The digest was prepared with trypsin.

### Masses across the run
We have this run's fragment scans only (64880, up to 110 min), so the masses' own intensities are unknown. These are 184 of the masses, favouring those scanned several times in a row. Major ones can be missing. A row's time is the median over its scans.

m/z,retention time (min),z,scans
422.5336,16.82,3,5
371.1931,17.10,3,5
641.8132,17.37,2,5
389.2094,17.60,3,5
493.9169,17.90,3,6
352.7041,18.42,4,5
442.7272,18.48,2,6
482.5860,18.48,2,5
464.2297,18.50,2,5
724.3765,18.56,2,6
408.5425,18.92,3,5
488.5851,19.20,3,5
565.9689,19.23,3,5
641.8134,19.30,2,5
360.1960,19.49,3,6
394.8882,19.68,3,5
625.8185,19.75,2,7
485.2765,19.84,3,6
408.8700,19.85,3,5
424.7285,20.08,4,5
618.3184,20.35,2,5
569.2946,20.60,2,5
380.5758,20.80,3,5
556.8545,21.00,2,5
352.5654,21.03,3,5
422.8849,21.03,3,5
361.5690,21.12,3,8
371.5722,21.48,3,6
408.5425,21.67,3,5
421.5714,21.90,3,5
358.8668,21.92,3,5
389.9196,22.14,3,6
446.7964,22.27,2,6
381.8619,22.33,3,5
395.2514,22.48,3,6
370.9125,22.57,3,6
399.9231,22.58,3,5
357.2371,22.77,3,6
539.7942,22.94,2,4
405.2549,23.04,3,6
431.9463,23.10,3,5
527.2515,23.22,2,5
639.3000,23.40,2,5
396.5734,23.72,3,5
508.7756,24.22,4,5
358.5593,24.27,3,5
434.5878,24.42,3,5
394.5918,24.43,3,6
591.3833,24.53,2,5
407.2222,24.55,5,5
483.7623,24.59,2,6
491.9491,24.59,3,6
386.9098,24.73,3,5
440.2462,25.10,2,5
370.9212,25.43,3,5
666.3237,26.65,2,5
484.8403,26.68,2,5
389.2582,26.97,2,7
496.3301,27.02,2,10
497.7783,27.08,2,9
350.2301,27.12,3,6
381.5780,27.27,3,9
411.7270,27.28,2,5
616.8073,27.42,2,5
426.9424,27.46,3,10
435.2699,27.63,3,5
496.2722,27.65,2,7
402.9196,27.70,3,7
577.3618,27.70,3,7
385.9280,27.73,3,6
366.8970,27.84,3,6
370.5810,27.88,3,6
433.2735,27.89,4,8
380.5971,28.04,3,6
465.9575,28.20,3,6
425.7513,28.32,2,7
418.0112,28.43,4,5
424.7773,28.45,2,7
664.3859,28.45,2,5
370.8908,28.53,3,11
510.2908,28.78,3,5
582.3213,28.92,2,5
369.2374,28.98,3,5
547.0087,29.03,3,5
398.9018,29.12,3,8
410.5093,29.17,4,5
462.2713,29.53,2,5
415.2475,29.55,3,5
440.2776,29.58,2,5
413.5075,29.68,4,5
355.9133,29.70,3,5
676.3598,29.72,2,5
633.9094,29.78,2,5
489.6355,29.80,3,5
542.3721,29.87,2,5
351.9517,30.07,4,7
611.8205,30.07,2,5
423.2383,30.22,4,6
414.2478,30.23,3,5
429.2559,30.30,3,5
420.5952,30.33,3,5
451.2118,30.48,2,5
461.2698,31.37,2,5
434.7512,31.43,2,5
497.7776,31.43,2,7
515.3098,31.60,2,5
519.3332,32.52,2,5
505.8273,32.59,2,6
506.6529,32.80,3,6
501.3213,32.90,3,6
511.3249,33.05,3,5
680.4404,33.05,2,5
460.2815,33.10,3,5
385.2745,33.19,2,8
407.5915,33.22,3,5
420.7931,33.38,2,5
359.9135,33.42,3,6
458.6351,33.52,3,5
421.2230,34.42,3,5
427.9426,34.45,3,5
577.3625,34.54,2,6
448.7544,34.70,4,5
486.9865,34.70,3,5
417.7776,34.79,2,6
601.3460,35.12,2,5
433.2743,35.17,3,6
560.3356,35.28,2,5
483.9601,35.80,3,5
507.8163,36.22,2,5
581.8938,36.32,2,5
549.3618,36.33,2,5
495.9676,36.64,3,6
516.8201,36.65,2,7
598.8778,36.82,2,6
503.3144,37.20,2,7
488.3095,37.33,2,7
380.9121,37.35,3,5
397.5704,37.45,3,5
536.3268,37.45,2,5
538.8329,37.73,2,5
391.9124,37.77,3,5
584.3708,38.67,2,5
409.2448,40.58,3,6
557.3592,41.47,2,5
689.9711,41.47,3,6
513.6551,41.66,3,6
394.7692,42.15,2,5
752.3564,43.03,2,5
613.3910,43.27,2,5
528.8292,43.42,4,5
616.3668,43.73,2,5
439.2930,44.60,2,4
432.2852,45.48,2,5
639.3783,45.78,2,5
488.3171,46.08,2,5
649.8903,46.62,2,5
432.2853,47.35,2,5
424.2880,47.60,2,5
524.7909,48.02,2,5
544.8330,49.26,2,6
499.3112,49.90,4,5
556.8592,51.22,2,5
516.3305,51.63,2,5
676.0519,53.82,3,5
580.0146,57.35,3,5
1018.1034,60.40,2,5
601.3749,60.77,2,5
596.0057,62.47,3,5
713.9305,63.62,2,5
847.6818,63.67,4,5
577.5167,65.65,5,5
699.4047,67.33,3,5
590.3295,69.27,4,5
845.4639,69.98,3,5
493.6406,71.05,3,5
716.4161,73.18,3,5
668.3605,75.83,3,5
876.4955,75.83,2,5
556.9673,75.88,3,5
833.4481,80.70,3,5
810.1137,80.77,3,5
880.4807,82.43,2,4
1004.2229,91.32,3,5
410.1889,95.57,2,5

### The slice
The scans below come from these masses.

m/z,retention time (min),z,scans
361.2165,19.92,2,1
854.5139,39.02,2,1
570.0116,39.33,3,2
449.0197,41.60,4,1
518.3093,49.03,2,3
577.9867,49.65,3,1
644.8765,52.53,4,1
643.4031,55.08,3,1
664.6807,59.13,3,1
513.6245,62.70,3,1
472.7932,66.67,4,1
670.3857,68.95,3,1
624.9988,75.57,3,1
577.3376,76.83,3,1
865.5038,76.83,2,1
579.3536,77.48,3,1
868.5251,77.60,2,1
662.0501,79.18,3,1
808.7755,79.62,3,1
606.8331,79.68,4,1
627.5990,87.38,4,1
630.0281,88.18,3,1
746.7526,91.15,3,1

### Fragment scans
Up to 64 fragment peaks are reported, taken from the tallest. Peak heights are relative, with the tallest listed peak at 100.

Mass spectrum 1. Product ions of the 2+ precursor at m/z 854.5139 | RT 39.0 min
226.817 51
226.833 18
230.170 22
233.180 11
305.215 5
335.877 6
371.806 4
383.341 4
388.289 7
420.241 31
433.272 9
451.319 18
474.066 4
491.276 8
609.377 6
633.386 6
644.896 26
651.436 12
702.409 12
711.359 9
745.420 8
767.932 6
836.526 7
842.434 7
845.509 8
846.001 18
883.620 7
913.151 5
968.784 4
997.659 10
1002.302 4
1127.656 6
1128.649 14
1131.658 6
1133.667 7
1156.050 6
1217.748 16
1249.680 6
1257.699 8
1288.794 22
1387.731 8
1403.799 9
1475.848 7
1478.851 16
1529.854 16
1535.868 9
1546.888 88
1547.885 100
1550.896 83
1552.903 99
Rank 1: (tmtpro)-DAGYNK(tmtpro)K(tmtpro) (confidence 95%)
Peak assignments: {"intact tag": 305.215, "b1": 420.241, "y1": 451.319, "b2": 491.276, "y5++": 609.377, "y6++": 644.896, "b4": 711.359, "p-H2O++": 845.509, "p-NH3++": 846.001, "y2": 883.620, "y3": 997.659, "y5": 1217.748, "b6": 1257.699, "y6": 1288.794}

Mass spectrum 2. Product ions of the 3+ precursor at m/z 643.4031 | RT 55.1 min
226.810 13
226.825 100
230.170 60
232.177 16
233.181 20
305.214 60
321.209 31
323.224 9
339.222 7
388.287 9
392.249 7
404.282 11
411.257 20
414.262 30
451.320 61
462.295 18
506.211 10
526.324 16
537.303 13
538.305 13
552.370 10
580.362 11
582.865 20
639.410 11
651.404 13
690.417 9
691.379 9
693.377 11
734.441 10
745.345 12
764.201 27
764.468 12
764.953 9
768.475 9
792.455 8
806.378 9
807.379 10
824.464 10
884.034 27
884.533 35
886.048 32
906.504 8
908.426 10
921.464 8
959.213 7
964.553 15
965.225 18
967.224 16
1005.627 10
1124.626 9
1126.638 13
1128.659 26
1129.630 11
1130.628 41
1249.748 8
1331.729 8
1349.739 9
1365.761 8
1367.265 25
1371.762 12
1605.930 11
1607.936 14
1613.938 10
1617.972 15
Rank 1: (tmtpro)-AK(tmtpro)DQLIAEK(tmtpro) (confidence 90%)
Peak assignments: {"intact tag": 305.214, "y1": 451.320, "b3++": 462.295, "b4++": 526.324, "y2": 580.362, "b5++": 582.865, "b6++": 639.410, "y3": 651.404, "y8-NH3++": 768.475, "y6": 1005.627}

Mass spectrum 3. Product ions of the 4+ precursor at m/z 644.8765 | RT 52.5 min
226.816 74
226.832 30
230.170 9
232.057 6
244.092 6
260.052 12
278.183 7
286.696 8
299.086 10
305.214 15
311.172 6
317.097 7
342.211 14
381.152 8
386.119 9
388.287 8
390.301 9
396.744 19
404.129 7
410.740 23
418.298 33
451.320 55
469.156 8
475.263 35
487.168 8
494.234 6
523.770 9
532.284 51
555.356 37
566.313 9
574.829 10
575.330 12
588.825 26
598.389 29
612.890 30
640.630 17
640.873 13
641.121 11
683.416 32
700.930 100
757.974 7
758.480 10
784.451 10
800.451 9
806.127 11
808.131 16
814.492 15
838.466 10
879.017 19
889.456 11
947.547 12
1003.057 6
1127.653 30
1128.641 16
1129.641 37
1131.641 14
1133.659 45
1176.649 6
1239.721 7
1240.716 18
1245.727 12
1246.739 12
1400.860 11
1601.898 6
Rank 1: (tmtpro)-IHQHENIPLK(tmtpro)DIQQVR (confidence 90%)
Peak assignments: {"b2++": 278.183, "intact tag": 305.214, "b3++": 342.211, "int(HEN)": 381.152, "a1": 390.301, "b4++": 410.740, "b1": 418.298, "b5++": 475.263, "int(HENI)": 494.234, "b6-NH3++": 523.770, "b6++": 532.284, "b2": 555.356, "b7++": 588.825, "p-NH3++++": 640.630, "b3": 683.416, "y9++": 700.930, "y11++": 814.492, "y12++": 879.017, "y13++": 947.547, "y14-NH3++": 1003.057, "b7": 1176.649, "y9": 1400.860}

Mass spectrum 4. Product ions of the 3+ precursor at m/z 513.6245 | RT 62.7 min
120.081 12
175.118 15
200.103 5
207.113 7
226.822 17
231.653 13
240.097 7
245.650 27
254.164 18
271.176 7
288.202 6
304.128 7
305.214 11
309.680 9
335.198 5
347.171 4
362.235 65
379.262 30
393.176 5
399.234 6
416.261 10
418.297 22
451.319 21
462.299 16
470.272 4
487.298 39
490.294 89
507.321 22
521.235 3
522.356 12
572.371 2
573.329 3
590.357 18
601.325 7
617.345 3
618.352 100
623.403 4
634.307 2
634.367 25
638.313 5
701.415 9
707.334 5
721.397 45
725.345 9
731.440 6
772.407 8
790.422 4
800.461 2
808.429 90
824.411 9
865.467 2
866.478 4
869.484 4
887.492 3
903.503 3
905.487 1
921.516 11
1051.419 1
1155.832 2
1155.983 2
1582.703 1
Rank 1: (tmtpro)-GQQLSSFAQLR (confidence 99%)
Peak assignments: {"Imm-F": 120.081, "y1": 175.118, "int(AQ)": 200.103, "y2-NH3": 271.176, "y2": 288.202, "intact tag": 305.214, "int(FAQ)": 347.171, "b1": 362.235, "int(SSFA)": 393.176, "y3-NH3": 399.234, "y3": 416.261, "a2": 462.299, "y4-NH3": 470.272, "y4": 487.298, "b2": 490.294, "a3": 590.357, "b3-NH3": 601.325, "y5-NH3": 617.345, "b3": 618.352, "y5": 634.367, "y6": 721.397, "b4": 731.440, "y7-H2O": 790.422, "b5-H2O": 800.461, "y7": 808.429, "b6-H2O": 887.492, "y8-H2O": 903.503, "y8": 921.516}

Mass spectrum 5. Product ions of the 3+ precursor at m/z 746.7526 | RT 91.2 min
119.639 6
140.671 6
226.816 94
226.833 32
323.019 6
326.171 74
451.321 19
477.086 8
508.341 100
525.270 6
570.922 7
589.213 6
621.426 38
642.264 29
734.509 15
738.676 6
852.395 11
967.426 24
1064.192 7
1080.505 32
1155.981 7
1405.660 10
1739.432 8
Rank 1: HFDNQPIDLPLDVLLGK(tmtpro) (confidence 99%)
Peak assignments: {"int(PID)": 326.171, "y1": 451.321, "y2": 508.341, "y3": 621.426, "b5": 642.264, "y4": 734.509, "b7": 852.395, "b8": 967.426, "b9": 1080.505, "b12": 1405.660}

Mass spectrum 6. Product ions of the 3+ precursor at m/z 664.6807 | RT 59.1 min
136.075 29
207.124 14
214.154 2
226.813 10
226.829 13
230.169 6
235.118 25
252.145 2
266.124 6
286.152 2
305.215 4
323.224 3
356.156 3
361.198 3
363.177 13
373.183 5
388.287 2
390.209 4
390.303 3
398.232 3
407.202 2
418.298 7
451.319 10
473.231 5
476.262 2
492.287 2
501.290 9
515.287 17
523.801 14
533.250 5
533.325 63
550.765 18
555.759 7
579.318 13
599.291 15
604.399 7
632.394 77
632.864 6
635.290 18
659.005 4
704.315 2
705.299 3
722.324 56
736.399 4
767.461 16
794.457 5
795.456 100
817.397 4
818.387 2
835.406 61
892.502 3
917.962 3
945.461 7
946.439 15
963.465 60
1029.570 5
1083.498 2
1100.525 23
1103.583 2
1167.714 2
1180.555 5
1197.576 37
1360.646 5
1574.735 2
Rank 1: (tmtpro)-LDVYPHQLSGGMSQR (confidence 99%)
Peak assignments: {"Imm-Y": 136.075, "int(PH-CO)": 207.124, "int(PH)": 235.118, "int(HQ)": 266.124, "y2-NH3": 286.152, "intact tag": 305.215, "int(PHQ)": 363.177, "y3-NH3": 373.183, "y3": 390.209, "a1": 390.303, "b1": 418.298, "y9-H2O++": 473.231, "int(PHQL)": 476.262, "b6++": 515.287, "b2": 533.325, "y10++": 550.765, "b7++": 579.318, "y11++": 599.291, "a3": 604.399, "b3": 632.394, "y6": 635.290, "p-NH3+++": 659.005, "y7-H2O": 704.315, "y7-NH3": 705.299, "y7": 722.324, "b11++": 736.399, "a4": 767.461, "b4": 795.456, "y8-H2O": 817.397, "y8-NH3": 818.387, "y8": 835.406, "b5": 892.502, "y9-H2O": 945.461, "y9-NH3": 946.439, "y9": 963.465, "b6": 1029.570, "y10-NH3": 1083.498, "y10": 1100.525, "y11-NH3": 1180.555, "y11": 1197.576, "y12": 1360.646, "y14": 1574.735}

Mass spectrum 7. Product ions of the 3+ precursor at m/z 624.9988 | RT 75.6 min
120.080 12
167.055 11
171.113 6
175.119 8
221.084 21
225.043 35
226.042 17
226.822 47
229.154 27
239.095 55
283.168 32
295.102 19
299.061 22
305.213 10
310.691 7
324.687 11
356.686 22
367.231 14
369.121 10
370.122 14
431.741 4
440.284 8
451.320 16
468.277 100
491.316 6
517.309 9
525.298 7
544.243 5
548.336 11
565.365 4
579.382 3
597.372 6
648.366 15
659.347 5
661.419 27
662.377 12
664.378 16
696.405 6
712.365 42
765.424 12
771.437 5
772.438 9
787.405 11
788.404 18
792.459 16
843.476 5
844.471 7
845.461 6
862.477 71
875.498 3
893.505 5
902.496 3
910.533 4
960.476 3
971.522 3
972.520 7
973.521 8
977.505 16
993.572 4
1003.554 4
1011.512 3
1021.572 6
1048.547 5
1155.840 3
Rank 1: (tmtpro)-YPM(ox)LADPTFQLTR (confidence 99%)
Peak assignments: {"Imm-F": 120.080, "y1": 175.119, "intact tag": 305.213, "y7++": 431.741, "a1": 440.284, "b1": 468.277, "y4": 517.309, "int(PM(ox)LAD)": 544.243, "b3-CH4SO": 648.366, "y5": 664.378, "b3": 712.365, "y6": 765.424, "y7-H2O": 844.471, "y7": 862.477, "y8-NH3": 960.476, "y8": 977.505, "b6": 1011.512, "y9": 1048.547}

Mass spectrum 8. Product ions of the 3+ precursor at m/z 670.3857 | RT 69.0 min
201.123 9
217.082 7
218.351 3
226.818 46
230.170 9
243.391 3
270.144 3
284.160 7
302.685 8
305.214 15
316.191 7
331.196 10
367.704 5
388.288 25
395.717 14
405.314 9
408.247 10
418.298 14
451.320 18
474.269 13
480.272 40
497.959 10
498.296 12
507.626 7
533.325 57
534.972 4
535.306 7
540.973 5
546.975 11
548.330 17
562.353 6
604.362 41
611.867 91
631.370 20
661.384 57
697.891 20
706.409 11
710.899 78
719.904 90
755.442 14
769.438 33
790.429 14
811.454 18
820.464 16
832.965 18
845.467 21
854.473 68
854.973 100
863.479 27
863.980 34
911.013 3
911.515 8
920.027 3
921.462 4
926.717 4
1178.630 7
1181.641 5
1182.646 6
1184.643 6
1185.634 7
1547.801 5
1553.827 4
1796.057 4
Rank 1: none found

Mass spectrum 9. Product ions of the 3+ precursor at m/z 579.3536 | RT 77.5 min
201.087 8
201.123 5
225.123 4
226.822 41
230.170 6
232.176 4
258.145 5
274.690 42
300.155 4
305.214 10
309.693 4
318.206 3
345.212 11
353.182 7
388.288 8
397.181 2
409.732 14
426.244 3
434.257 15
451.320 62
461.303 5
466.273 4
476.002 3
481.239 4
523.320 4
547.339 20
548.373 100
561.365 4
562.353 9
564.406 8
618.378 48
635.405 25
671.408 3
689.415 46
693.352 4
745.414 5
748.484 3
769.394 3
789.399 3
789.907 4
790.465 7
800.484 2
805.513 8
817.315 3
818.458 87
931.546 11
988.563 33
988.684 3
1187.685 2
Rank 1: (tmtpro)-EIAAELGLSPK(tmtpro) (confidence 99%)
Peak assignments: {"int(AE)": 201.087, "int(LS)": 201.123, "int(GLS)": 258.145, "y2++": 274.690, "int(ELG)": 300.155, "intact tag": 305.214, "y3-NH3++": 309.693, "y3++": 318.206, "b1": 434.257, "y1": 451.320, "b2": 547.339, "y2": 548.373, "b3": 618.378, "y3": 635.405, "b4-H2O": 671.408, "b4": 689.415, "y4": 748.484, "a5": 790.465, "y5": 805.513, "b5": 818.458, "b6": 931.546, "b7": 988.563}

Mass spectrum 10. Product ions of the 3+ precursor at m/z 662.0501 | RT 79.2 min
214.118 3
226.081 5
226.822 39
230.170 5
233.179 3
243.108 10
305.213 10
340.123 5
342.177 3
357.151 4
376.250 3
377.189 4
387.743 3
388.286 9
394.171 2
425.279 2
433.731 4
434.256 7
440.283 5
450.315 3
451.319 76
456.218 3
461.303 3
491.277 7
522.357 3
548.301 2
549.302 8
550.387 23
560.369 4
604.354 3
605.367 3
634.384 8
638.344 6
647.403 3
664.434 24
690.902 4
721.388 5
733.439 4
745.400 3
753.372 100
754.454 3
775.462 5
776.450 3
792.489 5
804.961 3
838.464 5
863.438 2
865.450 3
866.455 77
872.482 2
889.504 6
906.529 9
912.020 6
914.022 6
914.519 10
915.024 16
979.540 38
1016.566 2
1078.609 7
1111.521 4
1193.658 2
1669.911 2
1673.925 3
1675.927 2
Rank 1: (tmtpro)-EGFDLLVNQNVK(tmtpro) (confidence 99%)
Peak assignments: {"int(VN)": 214.118, "int(NQ)": 243.108, "intact tag": 305.213, "int(VNQ)": 342.177, "int(NQN)": 357.151, "b1": 434.256, "int(LLVN)": 440.283, "y1": 451.319, "int(VNQN)": 456.218, "b2": 491.277, "y2": 550.387, "b3": 638.344, "y3-NH3": 647.403, "y3": 664.434, "b4": 753.372, "y4-NH3": 775.462, "y4": 792.489, "a5": 838.464, "b5": 866.455, "y5-NH3": 889.504, "y5": 906.529, "b6": 979.540, "b7": 1078.609}

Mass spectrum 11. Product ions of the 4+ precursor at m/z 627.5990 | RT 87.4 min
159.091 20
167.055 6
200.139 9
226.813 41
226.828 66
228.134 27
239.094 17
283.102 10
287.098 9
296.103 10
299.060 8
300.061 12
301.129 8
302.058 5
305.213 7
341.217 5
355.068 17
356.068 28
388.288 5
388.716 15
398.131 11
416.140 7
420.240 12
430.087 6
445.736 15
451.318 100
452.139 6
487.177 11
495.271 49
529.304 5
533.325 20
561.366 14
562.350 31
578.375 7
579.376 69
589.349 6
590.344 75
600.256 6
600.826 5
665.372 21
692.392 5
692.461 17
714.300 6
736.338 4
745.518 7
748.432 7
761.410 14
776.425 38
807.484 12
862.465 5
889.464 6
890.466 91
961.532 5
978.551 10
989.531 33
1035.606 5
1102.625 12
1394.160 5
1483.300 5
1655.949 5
Rank 1: (tmtpro)-DLGWNVINLAEGNDLQK(tmtpro) (confidence 99%)
Peak assignments: {"Imm-W": 159.091, "int(IN-CO)": 200.139, "int(IN)": 228.134, "int(GND)": 287.098, "int(WN)": 301.129, "intact tag": 305.213, "int(INL)": 341.217, "int(EGND)": 416.140, "b1": 420.240, "y1": 451.318, "b2": 533.325, "y2-H2O": 561.366, "a3": 562.350, "y2": 579.376, "b3": 590.344, "y3": 692.461, "a4": 748.432, "b4": 776.425, "y4": 807.484, "a5": 862.465, "b5": 890.466, "y6-NH3": 961.532, "y6": 978.551, "b6": 989.531, "b7": 1102.625}

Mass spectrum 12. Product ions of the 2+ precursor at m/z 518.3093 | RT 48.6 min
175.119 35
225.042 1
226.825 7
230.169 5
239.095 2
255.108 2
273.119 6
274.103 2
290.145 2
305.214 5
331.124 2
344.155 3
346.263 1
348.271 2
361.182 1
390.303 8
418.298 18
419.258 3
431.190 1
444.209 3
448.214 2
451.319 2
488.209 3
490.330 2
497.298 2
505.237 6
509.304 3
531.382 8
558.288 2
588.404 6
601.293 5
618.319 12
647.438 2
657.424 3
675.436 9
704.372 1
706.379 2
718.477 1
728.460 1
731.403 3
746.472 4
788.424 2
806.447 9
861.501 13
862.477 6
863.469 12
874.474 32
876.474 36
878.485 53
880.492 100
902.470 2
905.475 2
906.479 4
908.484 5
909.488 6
Rank 1: (tmtpro)-ILGSADR (confidence 99%)
Peak assignments: {"y1": 175.119, "y2-NH3": 273.119, "int(SAD)": 274.103, "y2": 290.145, "intact tag": 305.214, "int(GSAD)": 331.124, "y3-NH3": 344.155, "y3": 361.182, "a1": 390.303, "b1": 418.298, "y4-NH3": 431.190, "y4": 448.214, "y5-NH3": 488.209, "y5": 505.237, "p-H2O++": 509.304, "b2": 531.382, "b3": 588.404, "y6-NH3": 601.293, "y6": 618.319, "a4": 647.438, "b4-H2O": 657.424, "b4": 675.436, "a5": 718.477, "b5-H2O": 728.460, "b5": 746.472, "b6": 861.501}

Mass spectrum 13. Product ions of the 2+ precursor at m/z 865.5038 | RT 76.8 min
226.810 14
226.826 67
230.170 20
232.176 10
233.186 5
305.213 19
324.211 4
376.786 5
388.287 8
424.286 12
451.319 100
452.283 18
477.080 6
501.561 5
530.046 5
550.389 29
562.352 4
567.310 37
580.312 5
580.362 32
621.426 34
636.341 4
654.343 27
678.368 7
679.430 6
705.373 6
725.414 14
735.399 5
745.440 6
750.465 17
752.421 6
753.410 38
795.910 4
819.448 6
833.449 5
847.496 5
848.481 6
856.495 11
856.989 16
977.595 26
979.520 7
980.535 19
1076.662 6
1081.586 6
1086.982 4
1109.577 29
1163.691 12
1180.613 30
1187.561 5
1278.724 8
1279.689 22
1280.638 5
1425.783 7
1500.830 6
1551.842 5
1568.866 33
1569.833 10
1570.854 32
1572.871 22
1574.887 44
Rank 1: (tmtpro)-FDSVLNEAVK(tmtpro) (confidence 99%)
Peak assignments: {"intact tag": 305.213, "a1": 424.286, "y1": 451.319, "b1": 452.283, "y2": 550.389, "b2": 567.310, "y3": 621.426, "b3": 654.343, "a4": 725.414, "b4-H2O": 735.399, "y4": 750.465, "b4": 753.410, "b5-H2O": 848.481, "p-H2O++": 856.495, "p-NH3++": 856.989, "y6": 977.595, "b6": 980.535, "y7": 1076.662, "a7": 1081.586, "b7": 1109.577, "y8": 1163.691, "b8": 1180.613, "y9": 1278.724, "b9": 1279.689}

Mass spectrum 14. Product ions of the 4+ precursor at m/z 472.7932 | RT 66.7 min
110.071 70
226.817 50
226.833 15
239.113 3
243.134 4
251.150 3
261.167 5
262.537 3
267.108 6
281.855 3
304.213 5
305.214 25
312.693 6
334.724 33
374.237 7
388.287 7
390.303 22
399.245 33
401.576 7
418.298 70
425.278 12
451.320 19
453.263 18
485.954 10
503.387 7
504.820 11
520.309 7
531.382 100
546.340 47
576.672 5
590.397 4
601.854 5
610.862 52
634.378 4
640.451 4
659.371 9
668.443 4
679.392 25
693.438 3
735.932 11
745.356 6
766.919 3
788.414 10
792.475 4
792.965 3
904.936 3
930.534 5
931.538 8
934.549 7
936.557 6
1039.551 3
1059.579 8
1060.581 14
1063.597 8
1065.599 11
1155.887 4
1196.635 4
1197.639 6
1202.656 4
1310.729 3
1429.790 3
Rank 1: (tmtpro)-ILHELELERK(tmtpro) (confidence 99%)
Peak assignments: {"Imm-H": 110.071, "int(HE-CO)": 239.113, "int(EL)": 243.134, "int(LH)": 251.150, "int(HE)": 267.108, "y2++": 304.213, "intact tag": 305.214, "b3++": 334.724, "a1": 390.303, "b4++": 399.245, "b1": 418.298, "y4++": 425.278, "y1": 451.320, "y8+++": 453.263, "a2": 503.387, "b6++": 520.309, "b2": 531.382, "y6++": 546.340, "y2-NH3": 590.397, "y7-H2O++": 601.854, "y7++": 610.862, "a3": 640.451, "b3": 668.443, "y8++": 679.392, "y9++": 735.932}

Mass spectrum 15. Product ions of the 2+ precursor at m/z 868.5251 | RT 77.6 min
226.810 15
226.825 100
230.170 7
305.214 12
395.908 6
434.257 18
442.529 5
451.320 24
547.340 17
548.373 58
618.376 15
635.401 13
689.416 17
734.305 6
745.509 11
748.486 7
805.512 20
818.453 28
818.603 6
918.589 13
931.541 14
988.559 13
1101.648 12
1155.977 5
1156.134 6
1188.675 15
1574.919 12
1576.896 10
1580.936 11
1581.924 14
Same neutral mass as scan 9, in a different charge state and at about the same time. The peaks in common include that scan's b5, b6, b7, y1, y2, y3, y4 and y5.
Rank 1: (tmtpro)-EIAAELGLSPK(tmtpro) (confidence 99%)
Peak assignments: {"intact tag": 305.214, "b1": 434.257, "y1": 451.320, "b2": 547.340, "y2": 548.373, "b3": 618.376, "y3": 635.401, "b4": 689.416, "y4": 748.486, "y5": 805.512, "b5": 818.453, "y6": 918.589, "b6": 931.541, "b7": 988.559, "b8": 1101.648, "b9": 1188.675}

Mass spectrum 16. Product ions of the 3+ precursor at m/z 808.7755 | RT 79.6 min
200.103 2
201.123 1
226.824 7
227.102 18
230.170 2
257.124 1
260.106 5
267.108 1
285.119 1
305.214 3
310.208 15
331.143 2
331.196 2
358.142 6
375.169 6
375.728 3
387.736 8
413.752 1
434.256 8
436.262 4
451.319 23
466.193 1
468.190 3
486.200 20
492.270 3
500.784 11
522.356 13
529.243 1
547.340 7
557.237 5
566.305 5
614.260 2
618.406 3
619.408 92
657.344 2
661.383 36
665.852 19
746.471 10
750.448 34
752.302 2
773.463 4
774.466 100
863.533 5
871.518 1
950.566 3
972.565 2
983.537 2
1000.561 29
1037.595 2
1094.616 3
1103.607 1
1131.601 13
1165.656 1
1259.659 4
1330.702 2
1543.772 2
Rank 1: (tmtpro)-EINLPEMQAGSSIMPAK(tmtpro) (confidence 99%)
Peak assignments: {"int(QA)": 200.103, "int(SI)": 201.123, "int(PE)": 227.102, "int(QAG)": 257.124, "int(MQ)": 260.106, "intact tag": 305.214, "y3++": 310.208, "int(MQA)": 331.143, "int(PEM)": 358.142, "y4++": 375.728, "b1": 434.256, "y1": 451.319, "int(PEMQ)": 486.200, "y2": 522.356, "b2": 547.340, "int(PEMQA)": 557.237, "int(PEMQAG)": 614.260, "y3": 619.408, "b3": 661.383, "a4": 746.471, "y4": 750.448, "b4": 774.466, "y5": 863.533, "b5": 871.518, "y6": 950.566, "a6": 972.565, "b6-NH3": 983.537, "b6": 1000.561, "y7": 1037.595, "y8": 1094.616, "a7": 1103.607, "b7": 1131.601, "y9": 1165.656, "b8": 1259.659, "b9": 1330.702, "b12-H2O": 1543.772}

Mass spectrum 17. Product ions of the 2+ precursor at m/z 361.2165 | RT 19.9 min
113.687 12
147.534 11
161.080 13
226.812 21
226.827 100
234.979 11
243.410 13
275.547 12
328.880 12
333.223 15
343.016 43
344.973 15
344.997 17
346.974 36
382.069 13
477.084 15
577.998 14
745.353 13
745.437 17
Rank 1: none found

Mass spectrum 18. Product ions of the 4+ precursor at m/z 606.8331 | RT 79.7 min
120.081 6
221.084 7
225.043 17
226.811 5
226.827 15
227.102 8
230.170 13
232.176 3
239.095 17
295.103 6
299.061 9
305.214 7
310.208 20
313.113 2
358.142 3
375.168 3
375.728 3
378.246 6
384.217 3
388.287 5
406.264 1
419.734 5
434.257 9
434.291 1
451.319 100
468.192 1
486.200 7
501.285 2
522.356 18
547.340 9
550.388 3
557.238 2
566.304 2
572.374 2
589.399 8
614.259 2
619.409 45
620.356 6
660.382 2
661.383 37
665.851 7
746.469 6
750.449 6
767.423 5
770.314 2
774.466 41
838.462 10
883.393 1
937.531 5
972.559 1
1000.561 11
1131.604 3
Same neutral mass as scan 16, in a different charge state and at about the same time. Shared peaks include scan 16's b6, b7, y1, y2, y3, y3++, y4 and y4++.
Rank 1: (tmtpro)-EINLPEMQAGSSIMPAK(tmtpro) (confidence 99%)
Peak assignments: {"int(PE)": 227.102, "intact tag": 305.214, "y3++": 310.208, "int(PEM)": 358.142, "y4++": 375.728, "a1": 406.264, "b1": 434.257, "y1-NH3": 434.291, "y1": 451.319, "int(PEMQ)": 486.200, "y2": 522.356, "b2": 547.340, "int(PEMQA)": 557.238, "int(PEMQAG)": 614.259, "y3": 619.409, "b3": 661.383, "a4": 746.469, "y4": 750.449, "b4": 774.466, "b6": 1000.561, "b7": 1131.604}

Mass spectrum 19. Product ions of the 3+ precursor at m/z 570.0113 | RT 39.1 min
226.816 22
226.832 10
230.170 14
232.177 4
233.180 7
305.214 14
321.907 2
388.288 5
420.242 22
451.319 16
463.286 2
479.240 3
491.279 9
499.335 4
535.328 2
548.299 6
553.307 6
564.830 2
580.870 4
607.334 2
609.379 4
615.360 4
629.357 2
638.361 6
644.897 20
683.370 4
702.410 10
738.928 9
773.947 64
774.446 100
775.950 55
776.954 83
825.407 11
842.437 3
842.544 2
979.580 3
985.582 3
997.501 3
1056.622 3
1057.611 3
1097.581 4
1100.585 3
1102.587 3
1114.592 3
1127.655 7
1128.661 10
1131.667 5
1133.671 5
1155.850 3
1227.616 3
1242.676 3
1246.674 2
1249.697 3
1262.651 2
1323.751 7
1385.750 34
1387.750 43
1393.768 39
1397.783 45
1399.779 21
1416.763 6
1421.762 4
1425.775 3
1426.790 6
The same neutral mass as scan 1, in a different charge state and at about the same time. The peaks in common include that scan's b1, b2, y1, y5++ and y6++.
Rank 1: (tmtpro)-DAGYNK(tmtpro)K(tmtpro) (confidence 90%)
Peak assignments: {"intact tag": 305.214, "b1": 420.242, "y1": 451.319, "a2": 463.286, "b2": 491.279, "y3++": 499.335, "b3": 548.299, "y4++": 580.870, "y5++": 609.379, "b6++": 629.357, "y6++": 644.897, "b5": 825.407}

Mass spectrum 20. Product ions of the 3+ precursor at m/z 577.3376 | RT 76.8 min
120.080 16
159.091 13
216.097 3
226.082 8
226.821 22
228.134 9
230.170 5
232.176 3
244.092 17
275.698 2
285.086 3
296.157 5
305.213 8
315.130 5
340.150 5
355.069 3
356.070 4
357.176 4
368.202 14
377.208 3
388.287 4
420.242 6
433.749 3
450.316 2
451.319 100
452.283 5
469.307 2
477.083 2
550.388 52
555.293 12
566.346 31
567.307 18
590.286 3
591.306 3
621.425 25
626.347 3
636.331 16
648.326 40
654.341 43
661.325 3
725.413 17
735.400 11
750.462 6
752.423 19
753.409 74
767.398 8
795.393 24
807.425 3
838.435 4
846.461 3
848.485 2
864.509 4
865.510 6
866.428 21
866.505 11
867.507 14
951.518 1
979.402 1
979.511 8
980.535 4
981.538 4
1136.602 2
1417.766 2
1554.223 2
Same neutral mass as scan 13, in a different charge state and at about the same time. Recurring here: scan 13's b2, b3, b4, b6, y1, y2, y3 and y4.
Rank 1: (tmtpro)-FDSVLNEAVK(tmtpro) (confidence 99%)
Peak assignments: {"Imm-F": 120.080, "int(NE-CO)": 216.097, "int(NE-H2O)": 226.082, "int(LN)": 228.134, "int(NE)": 244.092, "y2++": 275.698, "intact tag": 305.213, "int(NEA)": 315.130, "int(LNE)": 357.176, "y1": 451.319, "b1": 452.283, "y2": 550.388, "b2": 567.307, "y3": 621.425, "a3": 626.347, "b3-H2O": 636.331, "b3": 654.341, "a4": 725.413, "b4-H2O": 735.400, "y4": 750.462, "b4": 753.409, "b5-H2O": 848.485, "y5": 864.509, "b6": 980.535, "b6 M+1": 981.538}

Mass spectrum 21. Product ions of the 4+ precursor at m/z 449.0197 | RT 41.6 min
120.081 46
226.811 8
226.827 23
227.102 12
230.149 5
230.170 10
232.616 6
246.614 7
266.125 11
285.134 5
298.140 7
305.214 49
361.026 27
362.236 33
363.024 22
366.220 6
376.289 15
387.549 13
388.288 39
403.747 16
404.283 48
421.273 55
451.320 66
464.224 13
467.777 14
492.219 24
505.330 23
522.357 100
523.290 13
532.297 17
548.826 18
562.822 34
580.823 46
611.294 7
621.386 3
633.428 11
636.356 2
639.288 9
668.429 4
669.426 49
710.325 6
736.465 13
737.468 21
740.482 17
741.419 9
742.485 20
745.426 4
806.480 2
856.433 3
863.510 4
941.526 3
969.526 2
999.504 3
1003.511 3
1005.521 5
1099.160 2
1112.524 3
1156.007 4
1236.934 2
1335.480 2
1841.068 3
Rank 1: VTK(tmtpro)PEAGHFAK(tmtpro) (confidence 99%)
Peak assignments: {"Imm-F": 120.081, "int(PE)": 227.102, "int(AGH)": 266.125, "int(HF)": 285.134, "int(PEA)": 298.140, "intact tag": 305.214, "y8+++": 387.549, "y4++": 403.747, "y1": 451.320, "y6++": 467.777, "int(PEAGH)": 492.219, "y2-NH3": 505.330, "y2": 522.357, "y7-H2O++": 523.290, "y7++": 532.297, "b8++": 562.822, "y8++": 580.823, "b3": 633.428, "b9++": 636.356, "int(PEAGHF)": 639.288, "y3": 669.426, "y4": 806.480, "y5": 863.510}

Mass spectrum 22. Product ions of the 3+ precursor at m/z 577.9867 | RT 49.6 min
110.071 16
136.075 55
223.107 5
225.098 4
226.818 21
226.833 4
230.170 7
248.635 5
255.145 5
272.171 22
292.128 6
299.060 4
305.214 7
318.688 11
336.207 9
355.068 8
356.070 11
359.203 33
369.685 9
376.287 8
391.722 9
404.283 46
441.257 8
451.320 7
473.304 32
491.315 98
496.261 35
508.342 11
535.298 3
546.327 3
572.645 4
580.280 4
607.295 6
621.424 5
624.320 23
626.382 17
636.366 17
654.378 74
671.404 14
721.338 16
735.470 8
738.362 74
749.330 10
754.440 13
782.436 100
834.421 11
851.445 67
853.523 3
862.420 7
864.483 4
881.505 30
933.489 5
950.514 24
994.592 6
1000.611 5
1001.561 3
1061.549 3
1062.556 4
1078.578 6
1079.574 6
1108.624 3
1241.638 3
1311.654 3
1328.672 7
Rank 1: (tmtpro)-VSYQVLNQHSPR (confidence 99%)
Peak assignments: {"Imm-H": 110.071, "Imm-Y": 136.075, "int(HS)": 225.098, "y4++": 248.635, "y2-NH3": 255.145, "y2": 272.171, "int(YQ)": 292.128, "intact tag": 305.214, "y3": 359.203, "y6++": 369.685, "a1": 376.287, "b1": 404.283, "b2-H2O": 473.304, "b2": 491.315, "y4": 496.261, "y5-NH3": 607.295, "y5": 624.320, "a3": 626.382, "b3-H2O": 636.366, "b3": 654.378, "y6-NH3": 721.338, "y6": 738.362, "a4": 754.440, "b4": 782.436, "y7-NH3": 834.421, "y7": 851.445, "b5-NH3": 864.483, "b5": 881.505, "y8-NH3": 933.489, "y8": 950.514, "b6": 994.592, "y9-NH3": 1061.549, "y9": 1078.578, "y9 M+1": 1079.574, "b7": 1108.624, "y10": 1241.638, "y11": 1328.672}

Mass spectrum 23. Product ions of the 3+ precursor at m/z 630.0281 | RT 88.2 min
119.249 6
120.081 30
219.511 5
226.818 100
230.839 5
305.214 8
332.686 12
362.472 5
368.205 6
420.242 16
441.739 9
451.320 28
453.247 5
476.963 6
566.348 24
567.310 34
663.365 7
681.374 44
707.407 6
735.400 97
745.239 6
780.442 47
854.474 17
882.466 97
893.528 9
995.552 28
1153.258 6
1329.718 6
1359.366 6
Rank 1: (tmtpro)-DFPAFIIVDDK(tmtpro) (confidence 50%); alternatively (tmtpro)-DFPAFILVDDK(tmtpro) (confidence 50%)
Peak assignments under the best match: {"Imm-F": 120.081, "intact tag": 305.214, "b1": 420.242, "y1": 451.320, "y2": 566.348, "b2": 567.310, "y3-H2O": 663.365, "y3": 681.374, "a4": 707.407, "b4": 735.400, "y4": 780.442, "a5": 854.474, "b5": 882.466, "y5": 893.528, "b6": 995.552}

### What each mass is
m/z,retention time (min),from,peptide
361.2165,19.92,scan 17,unknown
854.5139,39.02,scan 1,(tmtpro)-DAGYNK(tmtpro)K(tmtpro)
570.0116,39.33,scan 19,(tmtpro)-DAGYNK(tmtpro)K(tmtpro)
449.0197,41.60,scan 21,VTK(tmtpro)PEAGHFAK(tmtpro)
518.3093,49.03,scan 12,(tmtpro)-ILGSADR
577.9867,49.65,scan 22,(tmtpro)-VSYQVLNQHSPR
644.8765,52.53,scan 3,(tmtpro)-IHQHENIPLK(tmtpro)DIQQVR
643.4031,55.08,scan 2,(tmtpro)-AK(tmtpro)DQLIAEK(tmtpro)
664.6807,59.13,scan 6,(tmtpro)-LDVYPHQLSGGMSQR
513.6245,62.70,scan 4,(tmtpro)-GQQLSSFAQLR
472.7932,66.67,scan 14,(tmtpro)-ILHELELERK(tmtpro)
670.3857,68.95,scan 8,unknown
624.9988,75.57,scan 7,(tmtpro)-YPM(ox)LADPTFQLTR
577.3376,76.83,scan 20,(tmtpro)-FDSVLNEAVK(tmtpro)
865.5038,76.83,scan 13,(tmtpro)-FDSVLNEAVK(tmtpro)
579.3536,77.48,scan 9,(tmtpro)-EIAAELGLSPK(tmtpro)
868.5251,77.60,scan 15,(tmtpro)-EIAAELGLSPK(tmtpro)
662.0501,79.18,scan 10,(tmtpro)-EGFDLLVNQNVK(tmtpro)
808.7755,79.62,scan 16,(tmtpro)-EINLPEMQAGSSIMPAK(tmtpro)
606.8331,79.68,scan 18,(tmtpro)-EINLPEMQAGSSIMPAK(tmtpro)
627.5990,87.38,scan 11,(tmtpro)-DLGWNVINLAEGNDLQK(tmtpro)
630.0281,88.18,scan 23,(tmtpro)-DFPAFIIVDDK(tmtpro) (I or L uncertain)
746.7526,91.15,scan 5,HFDNQPIDLPLDVLLGK(tmtpro)